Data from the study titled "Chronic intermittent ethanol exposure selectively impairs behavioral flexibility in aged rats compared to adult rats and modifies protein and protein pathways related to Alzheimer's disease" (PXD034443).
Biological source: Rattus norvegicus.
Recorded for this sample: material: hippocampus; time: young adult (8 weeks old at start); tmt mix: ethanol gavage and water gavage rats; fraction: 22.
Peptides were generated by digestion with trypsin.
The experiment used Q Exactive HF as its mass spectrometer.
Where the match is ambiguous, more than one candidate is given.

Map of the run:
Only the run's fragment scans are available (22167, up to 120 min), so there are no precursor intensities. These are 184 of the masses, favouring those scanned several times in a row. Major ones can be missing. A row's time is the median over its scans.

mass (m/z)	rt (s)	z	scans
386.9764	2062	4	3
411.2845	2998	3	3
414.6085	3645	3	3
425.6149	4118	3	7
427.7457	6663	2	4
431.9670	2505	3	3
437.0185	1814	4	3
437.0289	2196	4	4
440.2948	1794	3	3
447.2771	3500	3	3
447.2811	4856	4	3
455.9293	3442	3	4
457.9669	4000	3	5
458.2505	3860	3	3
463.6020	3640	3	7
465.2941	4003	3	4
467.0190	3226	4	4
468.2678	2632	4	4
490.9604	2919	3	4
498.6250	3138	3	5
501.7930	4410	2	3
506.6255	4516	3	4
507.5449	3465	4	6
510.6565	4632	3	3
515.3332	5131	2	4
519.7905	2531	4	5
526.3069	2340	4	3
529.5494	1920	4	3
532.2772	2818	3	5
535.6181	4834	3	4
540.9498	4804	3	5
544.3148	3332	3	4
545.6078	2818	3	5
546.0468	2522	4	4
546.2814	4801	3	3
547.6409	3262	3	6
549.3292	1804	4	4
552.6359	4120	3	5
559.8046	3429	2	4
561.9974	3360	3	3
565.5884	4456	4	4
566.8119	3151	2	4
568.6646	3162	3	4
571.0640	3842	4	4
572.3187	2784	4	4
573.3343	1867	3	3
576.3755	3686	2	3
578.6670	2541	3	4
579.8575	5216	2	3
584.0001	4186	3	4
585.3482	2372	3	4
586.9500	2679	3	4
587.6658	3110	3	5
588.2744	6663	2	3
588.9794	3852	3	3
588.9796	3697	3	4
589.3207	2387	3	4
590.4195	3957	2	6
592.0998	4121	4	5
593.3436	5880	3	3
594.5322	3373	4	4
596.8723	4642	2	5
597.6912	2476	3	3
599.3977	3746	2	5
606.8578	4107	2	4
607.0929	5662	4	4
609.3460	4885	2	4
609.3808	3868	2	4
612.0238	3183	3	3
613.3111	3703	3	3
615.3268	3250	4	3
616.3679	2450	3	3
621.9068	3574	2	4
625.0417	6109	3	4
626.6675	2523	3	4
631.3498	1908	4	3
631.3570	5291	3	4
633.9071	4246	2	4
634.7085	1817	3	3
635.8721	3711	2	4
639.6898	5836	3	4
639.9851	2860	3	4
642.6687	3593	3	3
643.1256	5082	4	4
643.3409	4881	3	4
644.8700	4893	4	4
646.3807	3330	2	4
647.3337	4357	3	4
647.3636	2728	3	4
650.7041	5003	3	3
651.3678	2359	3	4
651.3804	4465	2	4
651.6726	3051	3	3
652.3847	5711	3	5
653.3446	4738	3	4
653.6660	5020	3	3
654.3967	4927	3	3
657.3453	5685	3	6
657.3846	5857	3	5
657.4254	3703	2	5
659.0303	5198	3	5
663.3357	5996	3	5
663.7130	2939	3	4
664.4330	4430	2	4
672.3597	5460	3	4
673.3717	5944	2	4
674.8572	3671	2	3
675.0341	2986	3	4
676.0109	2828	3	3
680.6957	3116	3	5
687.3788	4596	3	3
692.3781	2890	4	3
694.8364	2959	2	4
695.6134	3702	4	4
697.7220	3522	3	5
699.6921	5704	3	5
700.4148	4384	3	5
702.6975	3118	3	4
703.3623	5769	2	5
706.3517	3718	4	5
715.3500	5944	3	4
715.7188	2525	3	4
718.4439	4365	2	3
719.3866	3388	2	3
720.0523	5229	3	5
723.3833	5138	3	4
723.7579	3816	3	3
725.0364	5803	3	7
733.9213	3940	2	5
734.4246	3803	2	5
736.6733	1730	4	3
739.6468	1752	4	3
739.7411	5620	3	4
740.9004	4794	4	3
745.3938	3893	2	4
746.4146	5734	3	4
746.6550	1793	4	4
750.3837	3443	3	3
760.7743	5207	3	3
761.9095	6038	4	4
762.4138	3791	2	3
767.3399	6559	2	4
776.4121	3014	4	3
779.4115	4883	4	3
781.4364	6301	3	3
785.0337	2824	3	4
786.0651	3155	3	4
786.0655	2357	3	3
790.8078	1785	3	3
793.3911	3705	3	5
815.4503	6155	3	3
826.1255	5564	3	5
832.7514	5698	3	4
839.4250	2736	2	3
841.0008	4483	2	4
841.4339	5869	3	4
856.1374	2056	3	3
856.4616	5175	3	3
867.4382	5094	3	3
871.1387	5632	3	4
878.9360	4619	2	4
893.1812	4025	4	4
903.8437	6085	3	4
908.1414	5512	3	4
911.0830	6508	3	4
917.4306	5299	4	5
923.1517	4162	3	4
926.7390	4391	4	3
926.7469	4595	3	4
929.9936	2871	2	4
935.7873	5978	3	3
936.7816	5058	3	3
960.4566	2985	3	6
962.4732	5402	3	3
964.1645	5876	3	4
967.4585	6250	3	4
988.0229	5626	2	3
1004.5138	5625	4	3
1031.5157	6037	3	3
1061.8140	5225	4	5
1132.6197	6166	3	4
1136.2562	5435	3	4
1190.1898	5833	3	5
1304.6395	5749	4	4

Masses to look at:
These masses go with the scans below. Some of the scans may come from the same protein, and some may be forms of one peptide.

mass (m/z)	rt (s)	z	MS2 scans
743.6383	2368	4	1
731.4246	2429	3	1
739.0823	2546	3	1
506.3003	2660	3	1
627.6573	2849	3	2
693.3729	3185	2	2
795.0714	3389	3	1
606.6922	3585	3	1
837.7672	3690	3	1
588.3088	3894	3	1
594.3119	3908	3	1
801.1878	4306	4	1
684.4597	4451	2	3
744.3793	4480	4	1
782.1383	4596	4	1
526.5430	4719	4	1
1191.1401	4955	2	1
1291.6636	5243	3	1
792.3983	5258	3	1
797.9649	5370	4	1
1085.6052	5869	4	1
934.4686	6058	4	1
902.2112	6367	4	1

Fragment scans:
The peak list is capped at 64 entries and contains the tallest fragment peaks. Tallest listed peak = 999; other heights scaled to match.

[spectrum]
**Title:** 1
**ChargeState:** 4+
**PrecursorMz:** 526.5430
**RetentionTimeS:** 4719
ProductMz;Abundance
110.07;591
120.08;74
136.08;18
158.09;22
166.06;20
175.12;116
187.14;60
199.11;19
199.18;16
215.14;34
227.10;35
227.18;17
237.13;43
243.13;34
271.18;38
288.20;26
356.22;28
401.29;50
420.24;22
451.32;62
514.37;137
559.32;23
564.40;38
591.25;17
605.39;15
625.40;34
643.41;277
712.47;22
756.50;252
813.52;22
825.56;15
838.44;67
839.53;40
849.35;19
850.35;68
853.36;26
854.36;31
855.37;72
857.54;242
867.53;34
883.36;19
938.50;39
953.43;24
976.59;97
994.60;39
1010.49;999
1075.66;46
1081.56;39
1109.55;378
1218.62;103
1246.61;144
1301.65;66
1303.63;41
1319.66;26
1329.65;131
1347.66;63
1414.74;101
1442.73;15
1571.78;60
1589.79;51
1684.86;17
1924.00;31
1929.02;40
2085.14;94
Peptide: (tmtpro)-DRFDGDVHTLELLLR
Chance of being right: 0.99
Annotated peaks:
1010.49 b6
110.07 imm. H
1109.55 b7
643.41 y5
756.50 y6
857.54 y7
1246.61 b8
514.37 y4
1329.65 b9-18
175.12 y1
1218.62 a8
976.59 y8-18
120.08 imm. F
838.44 b4
1347.66 b9
1571.78 b11-18
187.14 internal-TL-28
1589.79 b11
401.29 y3
1075.66 y9-18
237.13 internal-VH
839.53 y7-18
1081.56 a7
994.60 y8
271.18 y2-17
215.14 internal-TL
243.13 internal-LE
625.40 y5-18
356.22 internal-LEL
1319.66 a9
288.20 y2
559.32 b2-17
158.09 y1-17
420.24 b1
1684.86 b12-18
227.18 internal-LL
199.18 internal-LL-28
1442.73 b10-18

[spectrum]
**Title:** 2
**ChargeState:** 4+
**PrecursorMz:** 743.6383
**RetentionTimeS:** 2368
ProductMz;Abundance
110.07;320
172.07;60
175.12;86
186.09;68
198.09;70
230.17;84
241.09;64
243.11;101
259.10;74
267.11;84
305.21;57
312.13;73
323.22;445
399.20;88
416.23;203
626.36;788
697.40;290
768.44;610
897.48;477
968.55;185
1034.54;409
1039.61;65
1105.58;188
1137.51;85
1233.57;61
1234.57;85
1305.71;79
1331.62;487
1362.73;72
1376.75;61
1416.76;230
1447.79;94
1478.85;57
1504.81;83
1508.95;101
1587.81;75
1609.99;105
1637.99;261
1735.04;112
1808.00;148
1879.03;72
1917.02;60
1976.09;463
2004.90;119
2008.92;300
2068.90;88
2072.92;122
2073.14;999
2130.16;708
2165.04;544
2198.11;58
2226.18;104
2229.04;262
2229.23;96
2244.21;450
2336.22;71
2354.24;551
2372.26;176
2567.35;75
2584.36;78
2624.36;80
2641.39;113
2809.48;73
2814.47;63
Peptide: (tmtpro)-AGGGSGGGVQNGPPASPTLAHEAAPLPSGR
Chance of being right: 0.90
Annotated peaks:
626.36 y6
768.44 y8
897.48 y9
1034.54 y10
110.07 imm. H
697.40 y7
1416.76 y14
416.23 y4
1105.58 y11
399.20 y4-17
175.12 y1
259.10 internal-GGGS
172.07 internal-GGG
305.21 intact tag

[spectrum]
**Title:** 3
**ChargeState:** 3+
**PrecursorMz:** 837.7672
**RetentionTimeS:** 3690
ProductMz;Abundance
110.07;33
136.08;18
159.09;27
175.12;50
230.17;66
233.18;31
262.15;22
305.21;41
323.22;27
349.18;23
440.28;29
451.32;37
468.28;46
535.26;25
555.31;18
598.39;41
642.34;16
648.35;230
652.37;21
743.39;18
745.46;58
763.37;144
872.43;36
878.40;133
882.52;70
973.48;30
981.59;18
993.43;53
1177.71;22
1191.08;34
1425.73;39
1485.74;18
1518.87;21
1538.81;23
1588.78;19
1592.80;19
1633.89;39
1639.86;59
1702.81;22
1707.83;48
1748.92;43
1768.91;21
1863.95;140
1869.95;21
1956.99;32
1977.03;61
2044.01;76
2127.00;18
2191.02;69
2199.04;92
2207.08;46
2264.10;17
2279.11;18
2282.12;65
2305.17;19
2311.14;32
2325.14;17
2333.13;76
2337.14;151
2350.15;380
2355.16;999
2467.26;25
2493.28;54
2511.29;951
Peptide: (tmtpro)-YSSTETLK(tmtpro)DDDLWSSR
Chance of being right: 0.99
Annotated peaks:
2511.29 precursor
648.35 y5
763.37 y6
1863.95 b11
878.40 y7
2044.01 y15
1977.03 b12
1639.86 y11
993.43 y8
175.12 y1
468.28 b1
1748.92 b10
305.21 intact tag
1633.89 b9
1425.73 y9
872.43 b5
1956.99 y14
973.48 b6
440.28 a1
159.09 imm. W
535.26 y4
1538.81 y10
349.18 y3
262.15 y2
1518.87 b8
1869.95 y13
1768.91 y12
136.08 imm. Y
555.31 b2
743.39 b4
642.34 b3

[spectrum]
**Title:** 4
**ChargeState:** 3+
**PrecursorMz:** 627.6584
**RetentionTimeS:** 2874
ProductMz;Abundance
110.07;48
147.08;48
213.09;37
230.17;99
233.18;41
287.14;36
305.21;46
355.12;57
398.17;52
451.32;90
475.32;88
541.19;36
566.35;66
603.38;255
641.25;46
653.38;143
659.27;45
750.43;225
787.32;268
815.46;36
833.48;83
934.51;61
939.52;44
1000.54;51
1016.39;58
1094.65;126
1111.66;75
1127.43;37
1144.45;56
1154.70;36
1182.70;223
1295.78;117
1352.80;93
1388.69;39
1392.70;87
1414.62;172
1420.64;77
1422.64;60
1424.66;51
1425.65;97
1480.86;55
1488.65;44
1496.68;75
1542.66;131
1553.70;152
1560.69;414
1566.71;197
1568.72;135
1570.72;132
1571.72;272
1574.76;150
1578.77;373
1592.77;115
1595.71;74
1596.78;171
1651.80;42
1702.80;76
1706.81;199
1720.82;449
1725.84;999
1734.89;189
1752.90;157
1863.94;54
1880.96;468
Peptide: (tmtpro)-K(tmtpro)QNDVFGEADQ and a sodium ion in place of a proton (+21.982 Da), position not fixed by the fragments
Chance of being right: 0.40
Annotated peaks:
1880.96 precursor
787.32 y7
1734.89 b10
1094.65 b4
1016.39 y9
355.12 y3
1144.45 y10
147.08 y1
305.21 intact tag
1127.43 y10-17
541.19 y5

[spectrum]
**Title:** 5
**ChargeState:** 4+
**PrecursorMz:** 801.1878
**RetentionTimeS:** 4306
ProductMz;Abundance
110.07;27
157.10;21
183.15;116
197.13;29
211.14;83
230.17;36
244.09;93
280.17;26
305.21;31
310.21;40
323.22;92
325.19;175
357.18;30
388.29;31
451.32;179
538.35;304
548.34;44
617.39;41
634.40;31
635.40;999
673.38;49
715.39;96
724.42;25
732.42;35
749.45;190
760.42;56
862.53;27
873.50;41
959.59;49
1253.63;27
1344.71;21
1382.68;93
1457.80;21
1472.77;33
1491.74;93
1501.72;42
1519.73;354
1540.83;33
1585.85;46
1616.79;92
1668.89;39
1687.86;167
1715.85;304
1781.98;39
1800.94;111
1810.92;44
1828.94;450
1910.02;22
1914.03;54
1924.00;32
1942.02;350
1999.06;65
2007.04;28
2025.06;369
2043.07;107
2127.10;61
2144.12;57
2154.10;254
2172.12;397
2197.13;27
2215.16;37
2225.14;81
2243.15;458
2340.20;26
Peptide: (tmtpro)-DQLQTFSEEHPVLLTEAPLNPSK(tmtpro)
Chance of being right: 0.99
Annotated peaks:
635.40 y3
2243.15 b17
1828.94 b13
2172.12 b16
2025.06 b15-18
1519.73 b10
1942.02 b14
538.35 y2
1715.85 b12
2154.10 b16-18
749.45 y4
451.32 y1
325.19 internal-PLN
1687.86 a12
183.15 internal-PL-28
1800.94 a13
2043.07 b15
1382.68 b9
1491.74 a10
1616.79 b11
211.14 internal-PL
2225.14 b17-18
2144.12 a16
1914.03 a14
959.59 y6
1810.92 b13-18
1501.72 b10-18
617.39 y3-18
310.21 internal-PVL
2215.16 a17
732.42 y4-17
1924.00 b14-18
305.21 intact tag
197.13 internal-PV
1253.63 b8
862.53 y5
110.07 imm. H
2340.20 b18

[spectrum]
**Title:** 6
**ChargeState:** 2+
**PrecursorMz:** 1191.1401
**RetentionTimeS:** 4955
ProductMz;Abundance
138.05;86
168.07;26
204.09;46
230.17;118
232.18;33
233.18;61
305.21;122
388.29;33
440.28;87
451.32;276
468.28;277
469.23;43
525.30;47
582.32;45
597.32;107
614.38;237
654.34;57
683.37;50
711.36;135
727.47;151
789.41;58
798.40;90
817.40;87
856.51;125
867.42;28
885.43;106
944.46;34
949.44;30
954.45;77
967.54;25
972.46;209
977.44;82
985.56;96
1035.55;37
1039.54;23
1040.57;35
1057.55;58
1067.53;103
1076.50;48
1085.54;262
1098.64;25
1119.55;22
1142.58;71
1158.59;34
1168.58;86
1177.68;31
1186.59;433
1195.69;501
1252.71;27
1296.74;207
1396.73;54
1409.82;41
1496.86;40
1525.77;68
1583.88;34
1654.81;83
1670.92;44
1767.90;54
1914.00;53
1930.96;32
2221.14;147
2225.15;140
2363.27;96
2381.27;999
Peptide: (tmtpro)-YGGESSSITPLEELYK(tmtpro)
Chance of being right: 0.99
Annotated peaks:
2381.27 precursor
1195.69 y7
1186.59 b9
468.28 b1
451.32 y1
1085.54 b8
614.38 y2
972.46 b7
1296.74 y8
727.47 y3
711.36 b4
856.51 y4
305.21 intact tag
885.43 b6
1067.53 b8-18
985.56 y5
798.40 b5
440.28 a1
1168.58 b9-18
1654.81 b13
954.45 b7-18
1525.77 b12
1057.55 a8
1767.90 b14
1396.73 b11
1914.00 y15
683.37 a4
525.30 b2
582.32 b3
1670.92 y12
469.23 internal-PLEE
1409.82 y9
1496.86 y10
1583.88 y11
1158.59 a9
944.46 a7
1930.96 b15
1177.68 y7-18
867.42 b6-18
1098.64 y6
967.54 y5-18

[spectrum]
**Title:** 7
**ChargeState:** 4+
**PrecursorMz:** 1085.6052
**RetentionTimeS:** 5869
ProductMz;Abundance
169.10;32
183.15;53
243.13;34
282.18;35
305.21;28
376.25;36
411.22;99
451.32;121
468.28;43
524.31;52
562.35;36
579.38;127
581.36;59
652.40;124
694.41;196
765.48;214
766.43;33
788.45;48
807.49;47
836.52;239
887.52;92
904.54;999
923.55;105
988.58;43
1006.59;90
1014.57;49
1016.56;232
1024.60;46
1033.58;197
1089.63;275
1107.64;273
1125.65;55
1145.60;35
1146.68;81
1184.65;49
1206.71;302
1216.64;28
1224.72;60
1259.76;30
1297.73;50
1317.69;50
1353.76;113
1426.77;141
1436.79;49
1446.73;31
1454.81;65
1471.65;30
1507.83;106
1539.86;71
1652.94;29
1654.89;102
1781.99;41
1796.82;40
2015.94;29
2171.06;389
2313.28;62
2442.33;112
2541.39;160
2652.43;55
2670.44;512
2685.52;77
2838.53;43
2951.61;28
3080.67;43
Peptide: (tmtpro)-YIAIASTTVETAEPEK(tmtpro)EVEPALELLEPIDQK(tmtpro)
Chance of being right: 0.99
Annotated peaks:
904.54 y5
2670.44 b19
1206.71 b9-18
1107.64 b8-18
836.52 b5
1016.56 y6-17
765.48 b4
1033.58 y6
694.41 y3
2541.39 b18
579.38 y2
652.40 b3
451.32 y1
1353.76 b10
2442.33 b17
1507.83 b12-18
923.55 b6
1654.89 b13
411.22 internal-EPAL
887.52 y5-17
1006.59 b7-18
1146.68 y7
2685.52 y18
1454.81 b11
2313.28 b16
1224.72 b9
581.36 b2
1125.65 b8
2652.43 b19-18
524.31 internal-PALEL
1436.79 b11-18
788.45 internal-EPEK(tmtpro)
807.49 y4
1024.60 b7
2838.53 b21
3080.67 b23
468.28 b1
1781.99 y13-17
562.35 y2-17
282.18 internal-PAL
243.13 internal-LE
169.10 internal-PA
1259.76 y8
1652.94 y12-17
2951.61 b22
305.21 intact tag

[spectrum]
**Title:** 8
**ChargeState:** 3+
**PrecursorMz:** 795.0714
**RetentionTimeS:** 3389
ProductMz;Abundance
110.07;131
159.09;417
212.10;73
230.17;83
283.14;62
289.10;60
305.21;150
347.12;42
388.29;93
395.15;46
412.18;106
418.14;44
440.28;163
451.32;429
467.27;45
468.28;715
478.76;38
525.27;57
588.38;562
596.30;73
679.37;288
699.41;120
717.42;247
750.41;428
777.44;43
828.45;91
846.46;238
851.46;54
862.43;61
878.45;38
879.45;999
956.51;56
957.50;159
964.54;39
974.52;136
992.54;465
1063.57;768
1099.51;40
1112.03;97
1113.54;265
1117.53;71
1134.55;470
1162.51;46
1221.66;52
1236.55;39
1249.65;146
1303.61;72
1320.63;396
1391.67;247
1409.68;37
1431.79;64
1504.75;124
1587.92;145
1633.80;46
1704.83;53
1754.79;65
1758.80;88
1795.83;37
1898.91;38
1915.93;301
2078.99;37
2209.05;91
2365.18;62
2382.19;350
Peptide: (tmtpro)-YPNAELAWC(cam)QEEHK(tmtpro)
Chance of being right: 0.99
Annotated peaks:
879.45 b5
1063.57 b7
468.28 b1
588.38 y2
1134.55 y6
992.54 b6
451.32 y1
750.41 b4
159.09 imm. W
1320.63 y7
1915.93 y13
679.37 b3
1391.67 y8
717.42 y3
846.46 y4
440.28 a1
957.50 y5-17
305.21 intact tag
1249.65 b8
974.52 y5
110.07 imm. H
1504.75 y9
699.41 y3-18
412.18 internal-PNAE
828.45 y4-18
596.30 internal-PNAELA
212.10 internal-PN
1303.61 y7-17
1117.53 y6-17
283.14 internal-PNA
862.43 b5-17
289.10 internal-C(cam)Q
525.27 internal-PNAEL
956.51 y5-18
851.46 a5
1704.83 y11
1221.66 a8
1633.80 y10
418.14 internal-C(cam)QE
347.12 internal-WC(cam)
964.54 a6
1898.91 y13-17
478.76 y5-18^2+
1795.83 b12
1409.68 b9

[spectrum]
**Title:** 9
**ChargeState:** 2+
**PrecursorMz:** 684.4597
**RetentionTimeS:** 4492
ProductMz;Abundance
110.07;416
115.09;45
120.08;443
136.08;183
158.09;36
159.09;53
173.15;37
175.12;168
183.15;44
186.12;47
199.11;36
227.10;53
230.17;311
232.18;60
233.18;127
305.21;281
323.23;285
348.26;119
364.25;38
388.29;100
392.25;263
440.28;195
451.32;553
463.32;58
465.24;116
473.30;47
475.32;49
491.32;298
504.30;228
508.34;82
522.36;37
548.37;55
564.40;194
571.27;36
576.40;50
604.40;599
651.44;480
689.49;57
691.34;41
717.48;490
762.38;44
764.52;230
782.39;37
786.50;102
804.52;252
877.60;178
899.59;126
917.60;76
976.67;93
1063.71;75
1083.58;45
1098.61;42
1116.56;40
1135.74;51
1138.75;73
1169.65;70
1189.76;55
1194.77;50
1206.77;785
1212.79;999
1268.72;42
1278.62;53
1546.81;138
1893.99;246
Peptide: (tmtpro)-SVLISLK(tmtpro)
Chance of being right: 0.50
Runners-up: (tmtpro)-SVIISIK(tmtpro), probability 0.50
These differ only by I and L, which have the same mass.
Annotated peaks, taking the likeliest candidate:
604.40 b3
451.32 y1
717.48 b4
651.44 y3
491.32 b2
305.21 intact tag
392.25 b1
804.52 b5
764.52 y4
564.40 y2
877.60 y5
899.59 b6-18
786.50 b5-18
976.67 y6
917.60 b6
463.32 a2
689.49 a4
576.40 a3
473.30 b2-18
364.25 a1

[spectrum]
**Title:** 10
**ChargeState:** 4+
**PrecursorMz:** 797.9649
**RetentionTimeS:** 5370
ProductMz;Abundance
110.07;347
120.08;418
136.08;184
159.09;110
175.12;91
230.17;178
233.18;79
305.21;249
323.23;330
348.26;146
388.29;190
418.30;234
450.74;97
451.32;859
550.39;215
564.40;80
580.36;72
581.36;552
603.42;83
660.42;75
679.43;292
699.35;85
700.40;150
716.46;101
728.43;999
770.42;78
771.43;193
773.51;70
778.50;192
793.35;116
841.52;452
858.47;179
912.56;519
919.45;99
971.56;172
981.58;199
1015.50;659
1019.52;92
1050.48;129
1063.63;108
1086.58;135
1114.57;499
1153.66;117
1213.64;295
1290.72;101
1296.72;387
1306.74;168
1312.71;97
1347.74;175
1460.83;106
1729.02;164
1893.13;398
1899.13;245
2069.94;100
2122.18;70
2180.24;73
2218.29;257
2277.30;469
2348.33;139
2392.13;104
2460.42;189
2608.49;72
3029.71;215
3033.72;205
Peptide: (tmtpro)-LYFIAPSGHGLK(tmtpro)PLDIEFMK(tmtpro)
Chance of being right: 0.99
Annotated peaks:
728.43 b3
451.32 y1
581.36 b2
912.56 b5
2277.30 y15
841.52 b4
120.08 imm. F
1893.13 b12
1296.72 y8
110.07 imm. H
2218.29 b15
305.21 intact tag
1899.13 y11
418.30 b1
2460.42 b17
136.08 imm. Y
858.47 y4
1347.74 b10
971.56 y5
1729.02 y9
2348.33 y16
1086.58 y6
1153.66 b8
1460.83 b11
1290.72 b9
603.42 internal-GLK(tmtpro)
2180.24 y14
2608.49 y18

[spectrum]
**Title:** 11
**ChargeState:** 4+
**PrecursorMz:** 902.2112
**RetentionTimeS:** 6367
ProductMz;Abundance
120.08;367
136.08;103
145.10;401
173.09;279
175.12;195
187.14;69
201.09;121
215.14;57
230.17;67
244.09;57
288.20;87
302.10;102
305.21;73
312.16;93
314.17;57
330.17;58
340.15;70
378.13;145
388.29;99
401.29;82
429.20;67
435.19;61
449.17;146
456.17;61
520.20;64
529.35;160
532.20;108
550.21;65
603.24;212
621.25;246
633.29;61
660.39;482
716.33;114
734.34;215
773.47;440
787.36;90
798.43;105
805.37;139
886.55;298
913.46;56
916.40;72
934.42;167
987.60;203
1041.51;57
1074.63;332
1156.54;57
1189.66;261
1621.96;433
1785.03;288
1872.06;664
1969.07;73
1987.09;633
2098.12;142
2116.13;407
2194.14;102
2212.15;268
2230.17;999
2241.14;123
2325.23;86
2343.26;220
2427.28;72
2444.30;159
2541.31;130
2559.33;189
Peptide: TAFDDAIAELDTLNEDSYK(tmtpro)DSTLIMQLLR
Chance of being right: 0.99
Annotated peaks:
2230.17 y16
1872.06 y13
1987.09 y14
660.39 y5
773.47 y6
1621.96 y11
2116.13 y15
145.10 a2
120.08 imm. F
1074.63 y9
886.55 y7
1785.03 y12
173.09 b2
2212.15 y16-18
1189.66 y10
621.25 b6
2343.26 y17
734.34 b7
603.24 b6-18
987.60 y8
175.12 y1
2559.33 y19
934.42 b9
529.35 y4
2444.30 y18
449.17 internal-AFDD
378.13 internal-FDD
2098.12 y15-18
805.37 b8
2541.31 y19-18
201.09 internal-AE
716.33 b7-18
532.20 b5-18
798.43 internal-DSYK(tmtpro)
136.08 imm. Y
302.10 internal-DDA
312.16 internal-LDT-18
787.36 b8-18
288.20 y2
2325.23 y17-18
401.29 y3
1969.07 y14-18
305.21 intact tag
916.40 b9-18
2427.28 y18-17
187.14 internal-TL-28
429.20 internal-AELD
550.21 b5
435.19 b4
330.17 internal-LDT
244.09 internal-NE
314.17 internal-IAE
215.14 internal-TL

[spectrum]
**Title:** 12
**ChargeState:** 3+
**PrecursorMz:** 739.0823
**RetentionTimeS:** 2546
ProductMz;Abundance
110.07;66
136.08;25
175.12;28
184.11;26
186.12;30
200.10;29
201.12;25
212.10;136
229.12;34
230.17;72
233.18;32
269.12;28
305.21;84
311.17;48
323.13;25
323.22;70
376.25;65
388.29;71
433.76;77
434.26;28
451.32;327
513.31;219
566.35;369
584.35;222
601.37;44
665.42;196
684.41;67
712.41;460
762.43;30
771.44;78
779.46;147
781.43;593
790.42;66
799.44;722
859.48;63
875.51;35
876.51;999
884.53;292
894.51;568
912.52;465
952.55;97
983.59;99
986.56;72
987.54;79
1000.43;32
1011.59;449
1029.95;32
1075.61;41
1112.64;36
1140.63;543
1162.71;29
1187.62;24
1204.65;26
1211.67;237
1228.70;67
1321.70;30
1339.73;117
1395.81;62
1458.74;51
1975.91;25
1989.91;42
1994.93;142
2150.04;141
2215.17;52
Peptide: (tmtpro)-AHAQSLVEAQPNVDK(tmtpro)
Chance of being right: 0.99
Annotated peaks:
876.51 y5
799.44 b5
781.43 b5-18
894.51 b6-18
1140.63 b8
912.52 b6
712.41 b4
1011.59 b7
566.35 y2
451.32 y1
884.53 a6
1211.67 b9
584.35 b3
513.31 b2
665.42 y3
779.46 y4
212.10 internal-PN
1339.73 b10
983.59 a7
305.21 intact tag
987.54 y6-17
771.44 a5
986.56 y6-18
684.41 a4
110.07 imm. H
376.25 b1
859.48 y5-17
311.17 internal-PNV
1075.61 y7
1112.64 a8
229.12 internal-VE
762.43 y4-17
200.10 internal-AQ
1204.65 y8
184.11 internal-PN-28
201.12 internal-SL
1187.62 y8-17

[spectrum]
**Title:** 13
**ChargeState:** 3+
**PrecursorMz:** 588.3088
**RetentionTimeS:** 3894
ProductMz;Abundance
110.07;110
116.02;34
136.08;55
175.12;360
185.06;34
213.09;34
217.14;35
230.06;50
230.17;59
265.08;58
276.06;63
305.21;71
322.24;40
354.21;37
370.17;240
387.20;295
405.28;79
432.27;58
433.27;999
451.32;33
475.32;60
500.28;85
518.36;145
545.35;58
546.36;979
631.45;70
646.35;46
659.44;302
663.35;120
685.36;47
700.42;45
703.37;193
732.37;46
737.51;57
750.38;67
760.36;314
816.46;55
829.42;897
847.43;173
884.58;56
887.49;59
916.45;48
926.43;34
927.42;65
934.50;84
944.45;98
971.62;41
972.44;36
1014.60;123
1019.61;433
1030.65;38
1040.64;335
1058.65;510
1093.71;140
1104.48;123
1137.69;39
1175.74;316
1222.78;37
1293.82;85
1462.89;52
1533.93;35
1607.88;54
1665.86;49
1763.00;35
Peptide: (tmtpro)-QLIC(cam)DPS(-h2o)YIPDR
Chance of being right: 0.70
Runners-up: (tmtpro)-QLIC(cam)D(-h2o)PSYIPDR, probability 0.05
These differ only in where the modification sits.
Annotated peaks, taking the likeliest candidate:
433.27 b1
546.36 b2
829.42 y7
175.12 y1
659.44 b3
387.20 y3
370.17 y3-17
518.36 a2
1104.48 y9
663.35 y5
944.45 y8
500.28 y4
934.50 b5
405.28 a1
305.21 intact tag
631.45 a3
927.42 y8-17
276.06 internal-C(cam)D
136.08 imm. Y
732.37 y6
213.09 internal-DP
926.43 y8-18

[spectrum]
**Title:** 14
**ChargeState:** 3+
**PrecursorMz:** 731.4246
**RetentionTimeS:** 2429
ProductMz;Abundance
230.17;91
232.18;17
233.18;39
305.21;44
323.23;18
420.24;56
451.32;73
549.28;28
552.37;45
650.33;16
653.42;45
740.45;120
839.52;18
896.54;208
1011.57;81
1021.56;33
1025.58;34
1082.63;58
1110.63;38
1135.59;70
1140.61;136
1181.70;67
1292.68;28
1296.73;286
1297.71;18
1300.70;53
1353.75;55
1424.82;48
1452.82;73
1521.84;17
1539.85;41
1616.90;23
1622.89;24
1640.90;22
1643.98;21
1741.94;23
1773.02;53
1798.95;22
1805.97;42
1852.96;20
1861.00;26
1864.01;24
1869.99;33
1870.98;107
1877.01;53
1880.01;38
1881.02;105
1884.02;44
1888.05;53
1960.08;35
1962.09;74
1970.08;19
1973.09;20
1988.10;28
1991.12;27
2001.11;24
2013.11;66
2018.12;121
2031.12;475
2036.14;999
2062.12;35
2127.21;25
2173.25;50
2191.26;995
Peptide: (tmtpro)-DETK(tmtpro)VDGVSTTK(tmtpro)
Chance of being right: 0.99
Annotated peaks:
1296.73 b6
896.54 y6
740.45 y4
1011.57 y7
1452.82 b8
451.32 y1
1181.70 b5
1082.63 b4
420.24 b1
1353.75 b7
1773.02 y11
1424.82 a8
552.37 y2
653.42 y3
305.21 intact tag
1539.85 b9
1110.63 y8
549.28 b2
1622.89 b10-18
1741.94 b11
1640.90 b10
1643.98 y10
839.52 y5
1521.84 b9-18
650.33 b3

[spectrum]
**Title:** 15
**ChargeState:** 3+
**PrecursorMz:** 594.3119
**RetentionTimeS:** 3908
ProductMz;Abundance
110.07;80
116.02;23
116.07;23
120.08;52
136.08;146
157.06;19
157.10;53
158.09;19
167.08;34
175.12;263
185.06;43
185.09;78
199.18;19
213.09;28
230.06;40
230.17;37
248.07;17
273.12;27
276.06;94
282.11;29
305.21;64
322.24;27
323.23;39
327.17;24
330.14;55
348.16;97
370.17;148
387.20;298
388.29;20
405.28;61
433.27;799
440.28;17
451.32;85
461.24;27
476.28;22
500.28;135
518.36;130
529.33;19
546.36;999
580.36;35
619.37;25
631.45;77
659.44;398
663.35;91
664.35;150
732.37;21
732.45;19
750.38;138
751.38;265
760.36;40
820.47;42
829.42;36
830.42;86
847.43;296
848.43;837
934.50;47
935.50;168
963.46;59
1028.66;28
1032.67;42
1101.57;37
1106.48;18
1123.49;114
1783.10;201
Peptide: (tmtpro)-QLIC(cam)DPSYIPDR
Chance of being right: 0.99
Annotated peaks:
546.36 b2
433.27 b1
659.44 b3
387.20 y3
847.43 y7
175.12 y1
370.17 y3-17
136.08 imm. Y
750.38 y6
500.28 y4
518.36 a2
348.16 internal-PSY
276.06 internal-C(cam)D
663.35 y5
185.09 internal-PS
631.45 a3
305.21 intact tag
405.28 a1
330.14 internal-PSY-18
157.10 internal-PS-28
934.50 b5
829.42 y7-18
167.08 internal-PS-18
213.09 internal-DP
461.24 internal-PSYI
273.12 y2-17
732.37 y6-18
529.33 b2-17
158.09 y1-17
248.07 internal-C(cam)D-28

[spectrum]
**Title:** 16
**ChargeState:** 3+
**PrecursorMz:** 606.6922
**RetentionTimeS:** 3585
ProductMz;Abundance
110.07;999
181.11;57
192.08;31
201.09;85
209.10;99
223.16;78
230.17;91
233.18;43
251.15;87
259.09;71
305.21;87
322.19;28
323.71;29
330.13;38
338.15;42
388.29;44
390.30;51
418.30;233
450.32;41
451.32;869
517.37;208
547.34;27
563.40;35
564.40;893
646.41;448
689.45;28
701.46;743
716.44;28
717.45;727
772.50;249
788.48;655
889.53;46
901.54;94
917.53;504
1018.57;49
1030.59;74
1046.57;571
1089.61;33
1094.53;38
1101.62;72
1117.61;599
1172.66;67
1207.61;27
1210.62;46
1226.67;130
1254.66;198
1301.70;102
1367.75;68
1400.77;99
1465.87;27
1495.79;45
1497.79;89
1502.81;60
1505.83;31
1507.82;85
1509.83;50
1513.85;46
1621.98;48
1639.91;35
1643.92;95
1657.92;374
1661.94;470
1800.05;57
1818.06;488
Peptide: (tmtpro)-LVEAAEEAHLK(tmtpro)
Chance of being right: 0.99
Annotated peaks:
110.07 imm. H
564.40 y2
451.32 y1
701.46 y3
717.45 b4
788.48 b5
1117.61 b8
1046.57 b7
917.53 b6
1818.06 precursor
646.41 b3
772.50 y4
418.30 b1
517.37 b2
1254.66 b9
1226.67 a9
1301.70 y9
1400.77 y10
209.10 internal-AH
901.54 y5
305.21 intact tag
251.15 internal-HL
201.09 internal-EA
223.16 internal-HL-28
1030.59 y6
1101.62 y7
259.09 internal-EE
1367.75 b10
1172.66 y8
181.11 internal-AH-28
390.30 a1
1018.57 a7
889.53 a6
338.15 internal-EAH
330.13 internal-AEE
1089.61 a8
322.19 internal-AHL
689.45 a4

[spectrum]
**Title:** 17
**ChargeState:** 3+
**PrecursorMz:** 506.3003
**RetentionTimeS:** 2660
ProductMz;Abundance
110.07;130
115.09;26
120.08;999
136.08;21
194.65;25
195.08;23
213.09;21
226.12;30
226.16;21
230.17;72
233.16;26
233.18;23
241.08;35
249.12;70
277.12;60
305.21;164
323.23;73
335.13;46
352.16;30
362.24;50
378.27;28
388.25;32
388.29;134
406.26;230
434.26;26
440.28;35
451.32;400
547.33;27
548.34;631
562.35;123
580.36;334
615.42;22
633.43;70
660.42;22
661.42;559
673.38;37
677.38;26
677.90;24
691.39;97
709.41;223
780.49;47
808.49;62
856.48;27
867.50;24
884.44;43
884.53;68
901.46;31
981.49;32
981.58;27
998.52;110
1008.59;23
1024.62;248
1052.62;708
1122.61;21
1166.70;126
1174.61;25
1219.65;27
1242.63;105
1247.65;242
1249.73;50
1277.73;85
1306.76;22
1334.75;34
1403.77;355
Peptide: (tmtpro)-GLSFVEEK(tmtpro)
Chance of being right: 0.55
Runners-up: (tmtpro)-GLSVFEEK(tmtpro), probability 0.40
These differ by one swap of neighbours.
Annotated peaks, taking the likeliest candidate:
120.08 imm. F
451.32 y1
580.36 y2
709.41 y3
305.21 intact tag
562.35 b3
691.39 y3-18
808.49 b5
362.24 b1
780.49 a5
226.16 y1^2+

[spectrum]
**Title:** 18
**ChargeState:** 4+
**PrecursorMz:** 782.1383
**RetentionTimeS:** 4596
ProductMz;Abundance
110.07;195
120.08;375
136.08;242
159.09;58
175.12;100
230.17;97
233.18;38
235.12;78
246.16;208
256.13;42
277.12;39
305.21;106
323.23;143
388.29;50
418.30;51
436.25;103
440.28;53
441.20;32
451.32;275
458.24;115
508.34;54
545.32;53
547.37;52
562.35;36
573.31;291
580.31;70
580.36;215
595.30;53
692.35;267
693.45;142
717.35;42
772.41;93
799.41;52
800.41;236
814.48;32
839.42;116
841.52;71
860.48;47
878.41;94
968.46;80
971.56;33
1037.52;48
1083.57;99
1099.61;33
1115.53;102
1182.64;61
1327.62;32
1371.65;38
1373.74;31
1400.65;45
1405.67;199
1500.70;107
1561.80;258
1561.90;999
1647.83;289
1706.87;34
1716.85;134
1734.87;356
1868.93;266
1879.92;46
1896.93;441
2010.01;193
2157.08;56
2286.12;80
Peptide: (tmtpro)-LELC(cam)ATRPEGTDSYIFEFPHPDAR
Chance of being right: 0.90
Annotated peaks:
120.08 imm. F
1734.87 b13
1647.83 b12
692.35 y6
136.08 imm. Y
246.16 y2
110.07 imm. H
1716.85 b13-18
839.42 y7
458.24 y4
305.21 intact tag
1115.53 y9
175.12 y1
968.46 y8
595.30 y5
418.30 b1
1879.92 b14-18
1706.87 a13
441.20 y4-17

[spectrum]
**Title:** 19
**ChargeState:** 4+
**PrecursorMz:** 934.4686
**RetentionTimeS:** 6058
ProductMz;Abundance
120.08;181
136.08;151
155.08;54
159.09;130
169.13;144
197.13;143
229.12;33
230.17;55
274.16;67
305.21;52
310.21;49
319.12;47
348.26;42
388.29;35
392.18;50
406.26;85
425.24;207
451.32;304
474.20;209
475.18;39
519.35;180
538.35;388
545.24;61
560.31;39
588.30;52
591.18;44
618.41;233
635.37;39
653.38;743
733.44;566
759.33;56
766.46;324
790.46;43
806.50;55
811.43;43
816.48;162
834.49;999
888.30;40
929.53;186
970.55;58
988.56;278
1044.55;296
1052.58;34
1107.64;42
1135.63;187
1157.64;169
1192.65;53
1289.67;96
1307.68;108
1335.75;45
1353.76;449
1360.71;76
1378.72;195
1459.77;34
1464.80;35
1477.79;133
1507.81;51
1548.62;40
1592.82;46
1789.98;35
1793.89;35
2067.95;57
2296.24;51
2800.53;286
Peptide: (tmtpro)-TIVDTPGFGDAVDNSNC(cam)WQPVIDYIDSK(tmtpro)
Chance of being right: 0.99
Annotated peaks:
834.49 b5
653.38 y3
733.44 b4
1353.76 y9
538.35 y2
766.46 y4
451.32 y1
1044.55 y6
988.56 b7
618.41 b3
474.20 internal-PGFGD
425.24 internal-PVID
1378.72 b11
1135.63 b8
929.53 y5
120.08 imm. F
519.35 b2
1157.64 y7
816.48 b5-18
136.08 imm. Y
169.13 internal-PV-28
197.13 internal-PV
1477.79 b12
159.09 imm. W
1307.68 b10
1289.67 b10-18
406.26 b1
1360.71 b11-18
545.24 internal-PGFGDA
970.55 b7-18
2067.95 b17
806.50 a5
155.08 internal-PG
1192.65 b9
305.21 intact tag
588.30 internal-PVIDY
392.18 internal-IDY
310.21 internal-PVI
1592.82 b13
1335.75 y9-18
1107.64 a8
635.37 y3-18
475.18 internal-C(cam)WQ
1793.89 b15
1464.80 y10-17
1459.77 b12-18
229.12 internal-ID

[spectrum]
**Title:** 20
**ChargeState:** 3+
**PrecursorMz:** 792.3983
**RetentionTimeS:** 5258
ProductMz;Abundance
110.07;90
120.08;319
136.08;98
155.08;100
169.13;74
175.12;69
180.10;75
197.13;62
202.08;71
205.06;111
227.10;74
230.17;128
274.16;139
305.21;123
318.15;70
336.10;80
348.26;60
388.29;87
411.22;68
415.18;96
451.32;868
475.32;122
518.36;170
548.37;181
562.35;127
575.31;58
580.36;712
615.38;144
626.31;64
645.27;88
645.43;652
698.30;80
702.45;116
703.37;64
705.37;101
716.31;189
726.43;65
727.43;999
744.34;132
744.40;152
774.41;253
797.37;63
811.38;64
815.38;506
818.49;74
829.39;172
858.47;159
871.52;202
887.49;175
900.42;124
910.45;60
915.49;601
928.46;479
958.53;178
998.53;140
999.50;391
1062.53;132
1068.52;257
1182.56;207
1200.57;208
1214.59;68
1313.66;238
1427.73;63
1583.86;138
Peptide: VPSTETEALASNLM(ox)GMFEK(tmtpro)
Chance of being right: 0.99
Annotated peaks:
727.43 y3
451.32 y1
580.36 y2
915.49 y5
815.38 b8
928.46 b9
999.50 b10
120.08 imm. F
1068.52 b11-18
1313.66 b13
1200.57 b12
1182.56 b12-18
858.47 y4
998.53 y6-64
744.34 b7
1062.53 y6
562.35 y2-18
305.21 intact tag
205.06 internal-M(ox)G
415.18 internal-PSTE
645.27 internal-PSTETE
336.10 internal-M(ox)GM
169.13 a2
202.08 internal-SN
318.15 internal-LM(ox)G
797.37 b8-18
197.13 b2
910.45 b9-18

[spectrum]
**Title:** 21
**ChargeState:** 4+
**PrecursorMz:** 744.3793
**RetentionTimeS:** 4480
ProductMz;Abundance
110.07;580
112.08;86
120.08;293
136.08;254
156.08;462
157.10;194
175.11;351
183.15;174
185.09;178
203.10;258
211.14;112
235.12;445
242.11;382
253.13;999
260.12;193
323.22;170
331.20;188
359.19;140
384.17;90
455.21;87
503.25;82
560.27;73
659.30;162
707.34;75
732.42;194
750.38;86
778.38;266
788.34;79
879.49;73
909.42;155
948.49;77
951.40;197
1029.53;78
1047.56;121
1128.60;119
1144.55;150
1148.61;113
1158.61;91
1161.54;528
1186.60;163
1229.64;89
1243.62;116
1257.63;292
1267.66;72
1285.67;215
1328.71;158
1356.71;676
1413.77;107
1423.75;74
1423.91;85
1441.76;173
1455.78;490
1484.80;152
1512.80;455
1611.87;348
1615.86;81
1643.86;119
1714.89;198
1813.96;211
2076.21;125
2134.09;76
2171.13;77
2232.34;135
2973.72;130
Peptide: (tmtpro)-TTGVVLDSGDGVTHAVPIYEGFAMPH
Chance of being right: 0.90
Annotated peaks:
253.13 y2
110.07 imm. H
1161.54 y10
156.08 y1
235.12 y2-18
120.08 imm. F
136.08 imm. Y
1813.96 b16
1714.89 b15
951.40 y8
659.30 y6
1643.86 b14
1158.61 b20^2+
384.17 y3
455.21 y4
503.25 internal-PIYE
1615.86 a14
788.34 y7
707.34 internal-PIYEGF
560.27 internal-PIYEG

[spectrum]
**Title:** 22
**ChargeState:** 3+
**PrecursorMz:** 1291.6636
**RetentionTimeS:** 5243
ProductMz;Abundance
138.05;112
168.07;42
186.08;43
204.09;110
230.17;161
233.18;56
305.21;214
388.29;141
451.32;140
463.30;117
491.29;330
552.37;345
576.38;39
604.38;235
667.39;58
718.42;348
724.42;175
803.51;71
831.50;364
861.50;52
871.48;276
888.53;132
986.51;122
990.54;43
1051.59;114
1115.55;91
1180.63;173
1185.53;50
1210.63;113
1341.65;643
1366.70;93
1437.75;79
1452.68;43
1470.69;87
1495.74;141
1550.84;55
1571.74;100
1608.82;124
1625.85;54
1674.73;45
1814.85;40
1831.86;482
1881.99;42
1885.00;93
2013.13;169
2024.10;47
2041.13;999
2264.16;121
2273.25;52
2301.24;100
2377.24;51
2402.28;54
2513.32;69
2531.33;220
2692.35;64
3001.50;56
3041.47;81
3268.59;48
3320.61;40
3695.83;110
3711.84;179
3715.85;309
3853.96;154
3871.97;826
Peptide: (tmtpro)-WINIGYEGEELK(tmtpro)PYTEPEEDFGDTK(tmtpro) selected as M+1
Chance of being right: 0.99
Annotated peaks:
2041.13 b12
3871.97 precursor
1341.65 y9
1831.86 y13
831.50 b4
718.42 b3
552.37 y2
491.29 b1
871.48 y5
604.38 b2
2531.33 b16
305.21 intact tag
724.42 y4
1180.63 b7
2013.13 a12
1495.74 b10
451.32 y1
888.53 b5
1608.82 b11
986.51 y6
2264.16 y14
463.30 a1
1051.59 b6
1571.74 y11
2301.24 b14
1366.70 b9
1115.55 y7
1470.69 y10
3041.47 y21
803.51 a4
2513.32 b16-18
2692.35 y18
667.39 y3
3001.50 b20
2402.28 b15
2273.25 a14
2377.24 y15
3268.59 y23
2024.10 b12-17
1452.68 y10-18
3320.61 b23
576.38 a2

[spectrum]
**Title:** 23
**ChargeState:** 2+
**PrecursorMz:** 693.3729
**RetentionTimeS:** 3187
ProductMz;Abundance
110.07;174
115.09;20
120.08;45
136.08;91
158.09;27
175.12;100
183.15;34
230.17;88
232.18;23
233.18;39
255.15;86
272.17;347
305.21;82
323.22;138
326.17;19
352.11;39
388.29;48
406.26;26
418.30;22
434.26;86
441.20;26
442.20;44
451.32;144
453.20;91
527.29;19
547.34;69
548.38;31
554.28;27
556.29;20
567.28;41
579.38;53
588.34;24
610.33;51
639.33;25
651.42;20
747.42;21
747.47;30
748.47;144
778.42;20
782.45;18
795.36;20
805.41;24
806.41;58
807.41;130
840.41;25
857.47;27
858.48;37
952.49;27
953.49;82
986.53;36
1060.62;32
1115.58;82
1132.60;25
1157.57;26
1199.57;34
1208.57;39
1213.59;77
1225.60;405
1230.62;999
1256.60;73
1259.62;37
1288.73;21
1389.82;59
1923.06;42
Peptide: (tmtpro)-EIFYQEPR
Chance of being right: 0.98
Annotated peaks:
272.17 y2
175.12 y1
136.08 imm. Y
434.26 b1
255.15 y2-17
305.21 intact tag
547.34 b2
120.08 imm. F
158.09 y1-17
952.49 y7
857.47 b4
406.26 a1

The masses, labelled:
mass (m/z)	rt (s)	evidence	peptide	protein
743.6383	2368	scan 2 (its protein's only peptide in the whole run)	(tmtpro)-AGGGSGGGVQNGPPASPTLAHEAAPLPSGR	Mark4 (rests on one peptide)
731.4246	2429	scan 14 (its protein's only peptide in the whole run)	(tmtpro)-DETK(tmtpro)VDGVSTTK(tmtpro)	Eif4b (rests on one peptide)
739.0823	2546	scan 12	(tmtpro)-AHAQSLVEAQPNVDK(tmtpro)	Ogdh
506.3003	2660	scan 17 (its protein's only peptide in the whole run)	(tmtpro)-GLSFVEEK(tmtpro) (uncertain)	Prr5l, if the peptide is right (rests on one peptide)
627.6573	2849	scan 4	(tmtpro)-K(tmtpro)QNDVFGEADQ and a sodium ion in place of a proton (+21.982 Da), position not fixed by the fragments (only a guess)	Gdi1, if the peptide is right
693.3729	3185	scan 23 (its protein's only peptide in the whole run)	(tmtpro)-EIFYQEPR	Prr3 (rests on one peptide)
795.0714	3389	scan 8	(tmtpro)-YPNAELAWC(cam)QEEHK(tmtpro)	Ogdh
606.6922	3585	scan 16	(tmtpro)-LVEAAEEAHLK(tmtpro)	Cacna2d3
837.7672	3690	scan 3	(tmtpro)-YSSTETLK(tmtpro)DDDLWSSR	Arhgef17
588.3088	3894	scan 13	(tmtpro)-QLIC(cam)DPS(-h2o)YIPDR (uncertain)	Gdi1, if the peptide is right
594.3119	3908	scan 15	(tmtpro)-QLIC(cam)DPSYIPDR	Gdi1
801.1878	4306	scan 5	(tmtpro)-DQLQTFSEEHPVLLTEAPLNPSK(tmtpro)	a variant or close relative of Actr1a
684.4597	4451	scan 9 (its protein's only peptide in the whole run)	(tmtpro)-SVLISLK(tmtpro) (I or L uncertain)	Clta (rests on one peptide)
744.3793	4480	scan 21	(tmtpro)-TTGVVLDSGDGVTHAVPIYEGFAMPH	Actr1a
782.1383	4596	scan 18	(tmtpro)-LELC(cam)ATRPEGTDSYIFEFPHPDAR	Arhgef17
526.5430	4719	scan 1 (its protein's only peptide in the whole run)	(tmtpro)-DRFDGDVHTLELLLR	Adck5 (rests on one peptide)
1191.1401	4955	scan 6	(tmtpro)-YGGESSSITPLEELYK(tmtpro)	Gdi1
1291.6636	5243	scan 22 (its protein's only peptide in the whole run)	(tmtpro)-WINIGYEGEELK(tmtpro)PYTEPEEDFGDTK(tmtpro) selected as M+1	Mark4 (rests on one peptide)
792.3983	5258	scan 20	VPSTETEALASNLM(ox)GMFEK(tmtpro)	Gdi1
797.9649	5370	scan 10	(tmtpro)-LYFIAPSGHGLK(tmtpro)PLDIEFMK(tmtpro)	Septin7
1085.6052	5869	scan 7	(tmtpro)-YIAIASTTVETAEPEK(tmtpro)EVEPALELLEPIDQK(tmtpro)	Gdi1
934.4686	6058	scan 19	(tmtpro)-TIVDTPGFGDAVDNSNC(cam)WQPVIDYIDSK(tmtpro)	Septin7
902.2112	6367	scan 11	TAFDDAIAELDTLNEDSYK(tmtpro)DSTLIMQLLR	Ywhag

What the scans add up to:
- Scans 2 and 22: 2 peptides of non-specific serine/threonine protein kinase (Mark4, A0A8I6A623). These scans cover residues 309-333 and 579-608 of its 688 residues.
- Scans 3 and 18: 2 peptides of Rho guanine nucleotide exchange factor 17 (Arhgef17, A0A0G2JXT9). These scans cover residues 387-402 and 1430-1453 of its 2057 residues.
- Scans 5 and 21: 2 peptides of Alpha-centractin (Actr1a, P85515) or of its close relatives.
- Scans 6, 7, 15 and 20: 4 peptides of Rab GDP dissociation inhibitor alpha (Gdi1, P50398). These scans cover residues 39-54, 119-137, 279-290 and 349-379 of its 447 residues. Scans 4 and 13 may belong here too.
- Scans 8 and 12: 2 peptides of 2-oxoglutarate dehydrogenase complex component E1 (Ogdh, Q5XI78). These scans cover residues 108-122 and 948-961 of its 1023 residues.
- Scans 10 and 19: 2 peptides of Septin-7 (Septin7, Q9WVC0). These scans cover residues 109-136 and 161-180 of its 436 residues.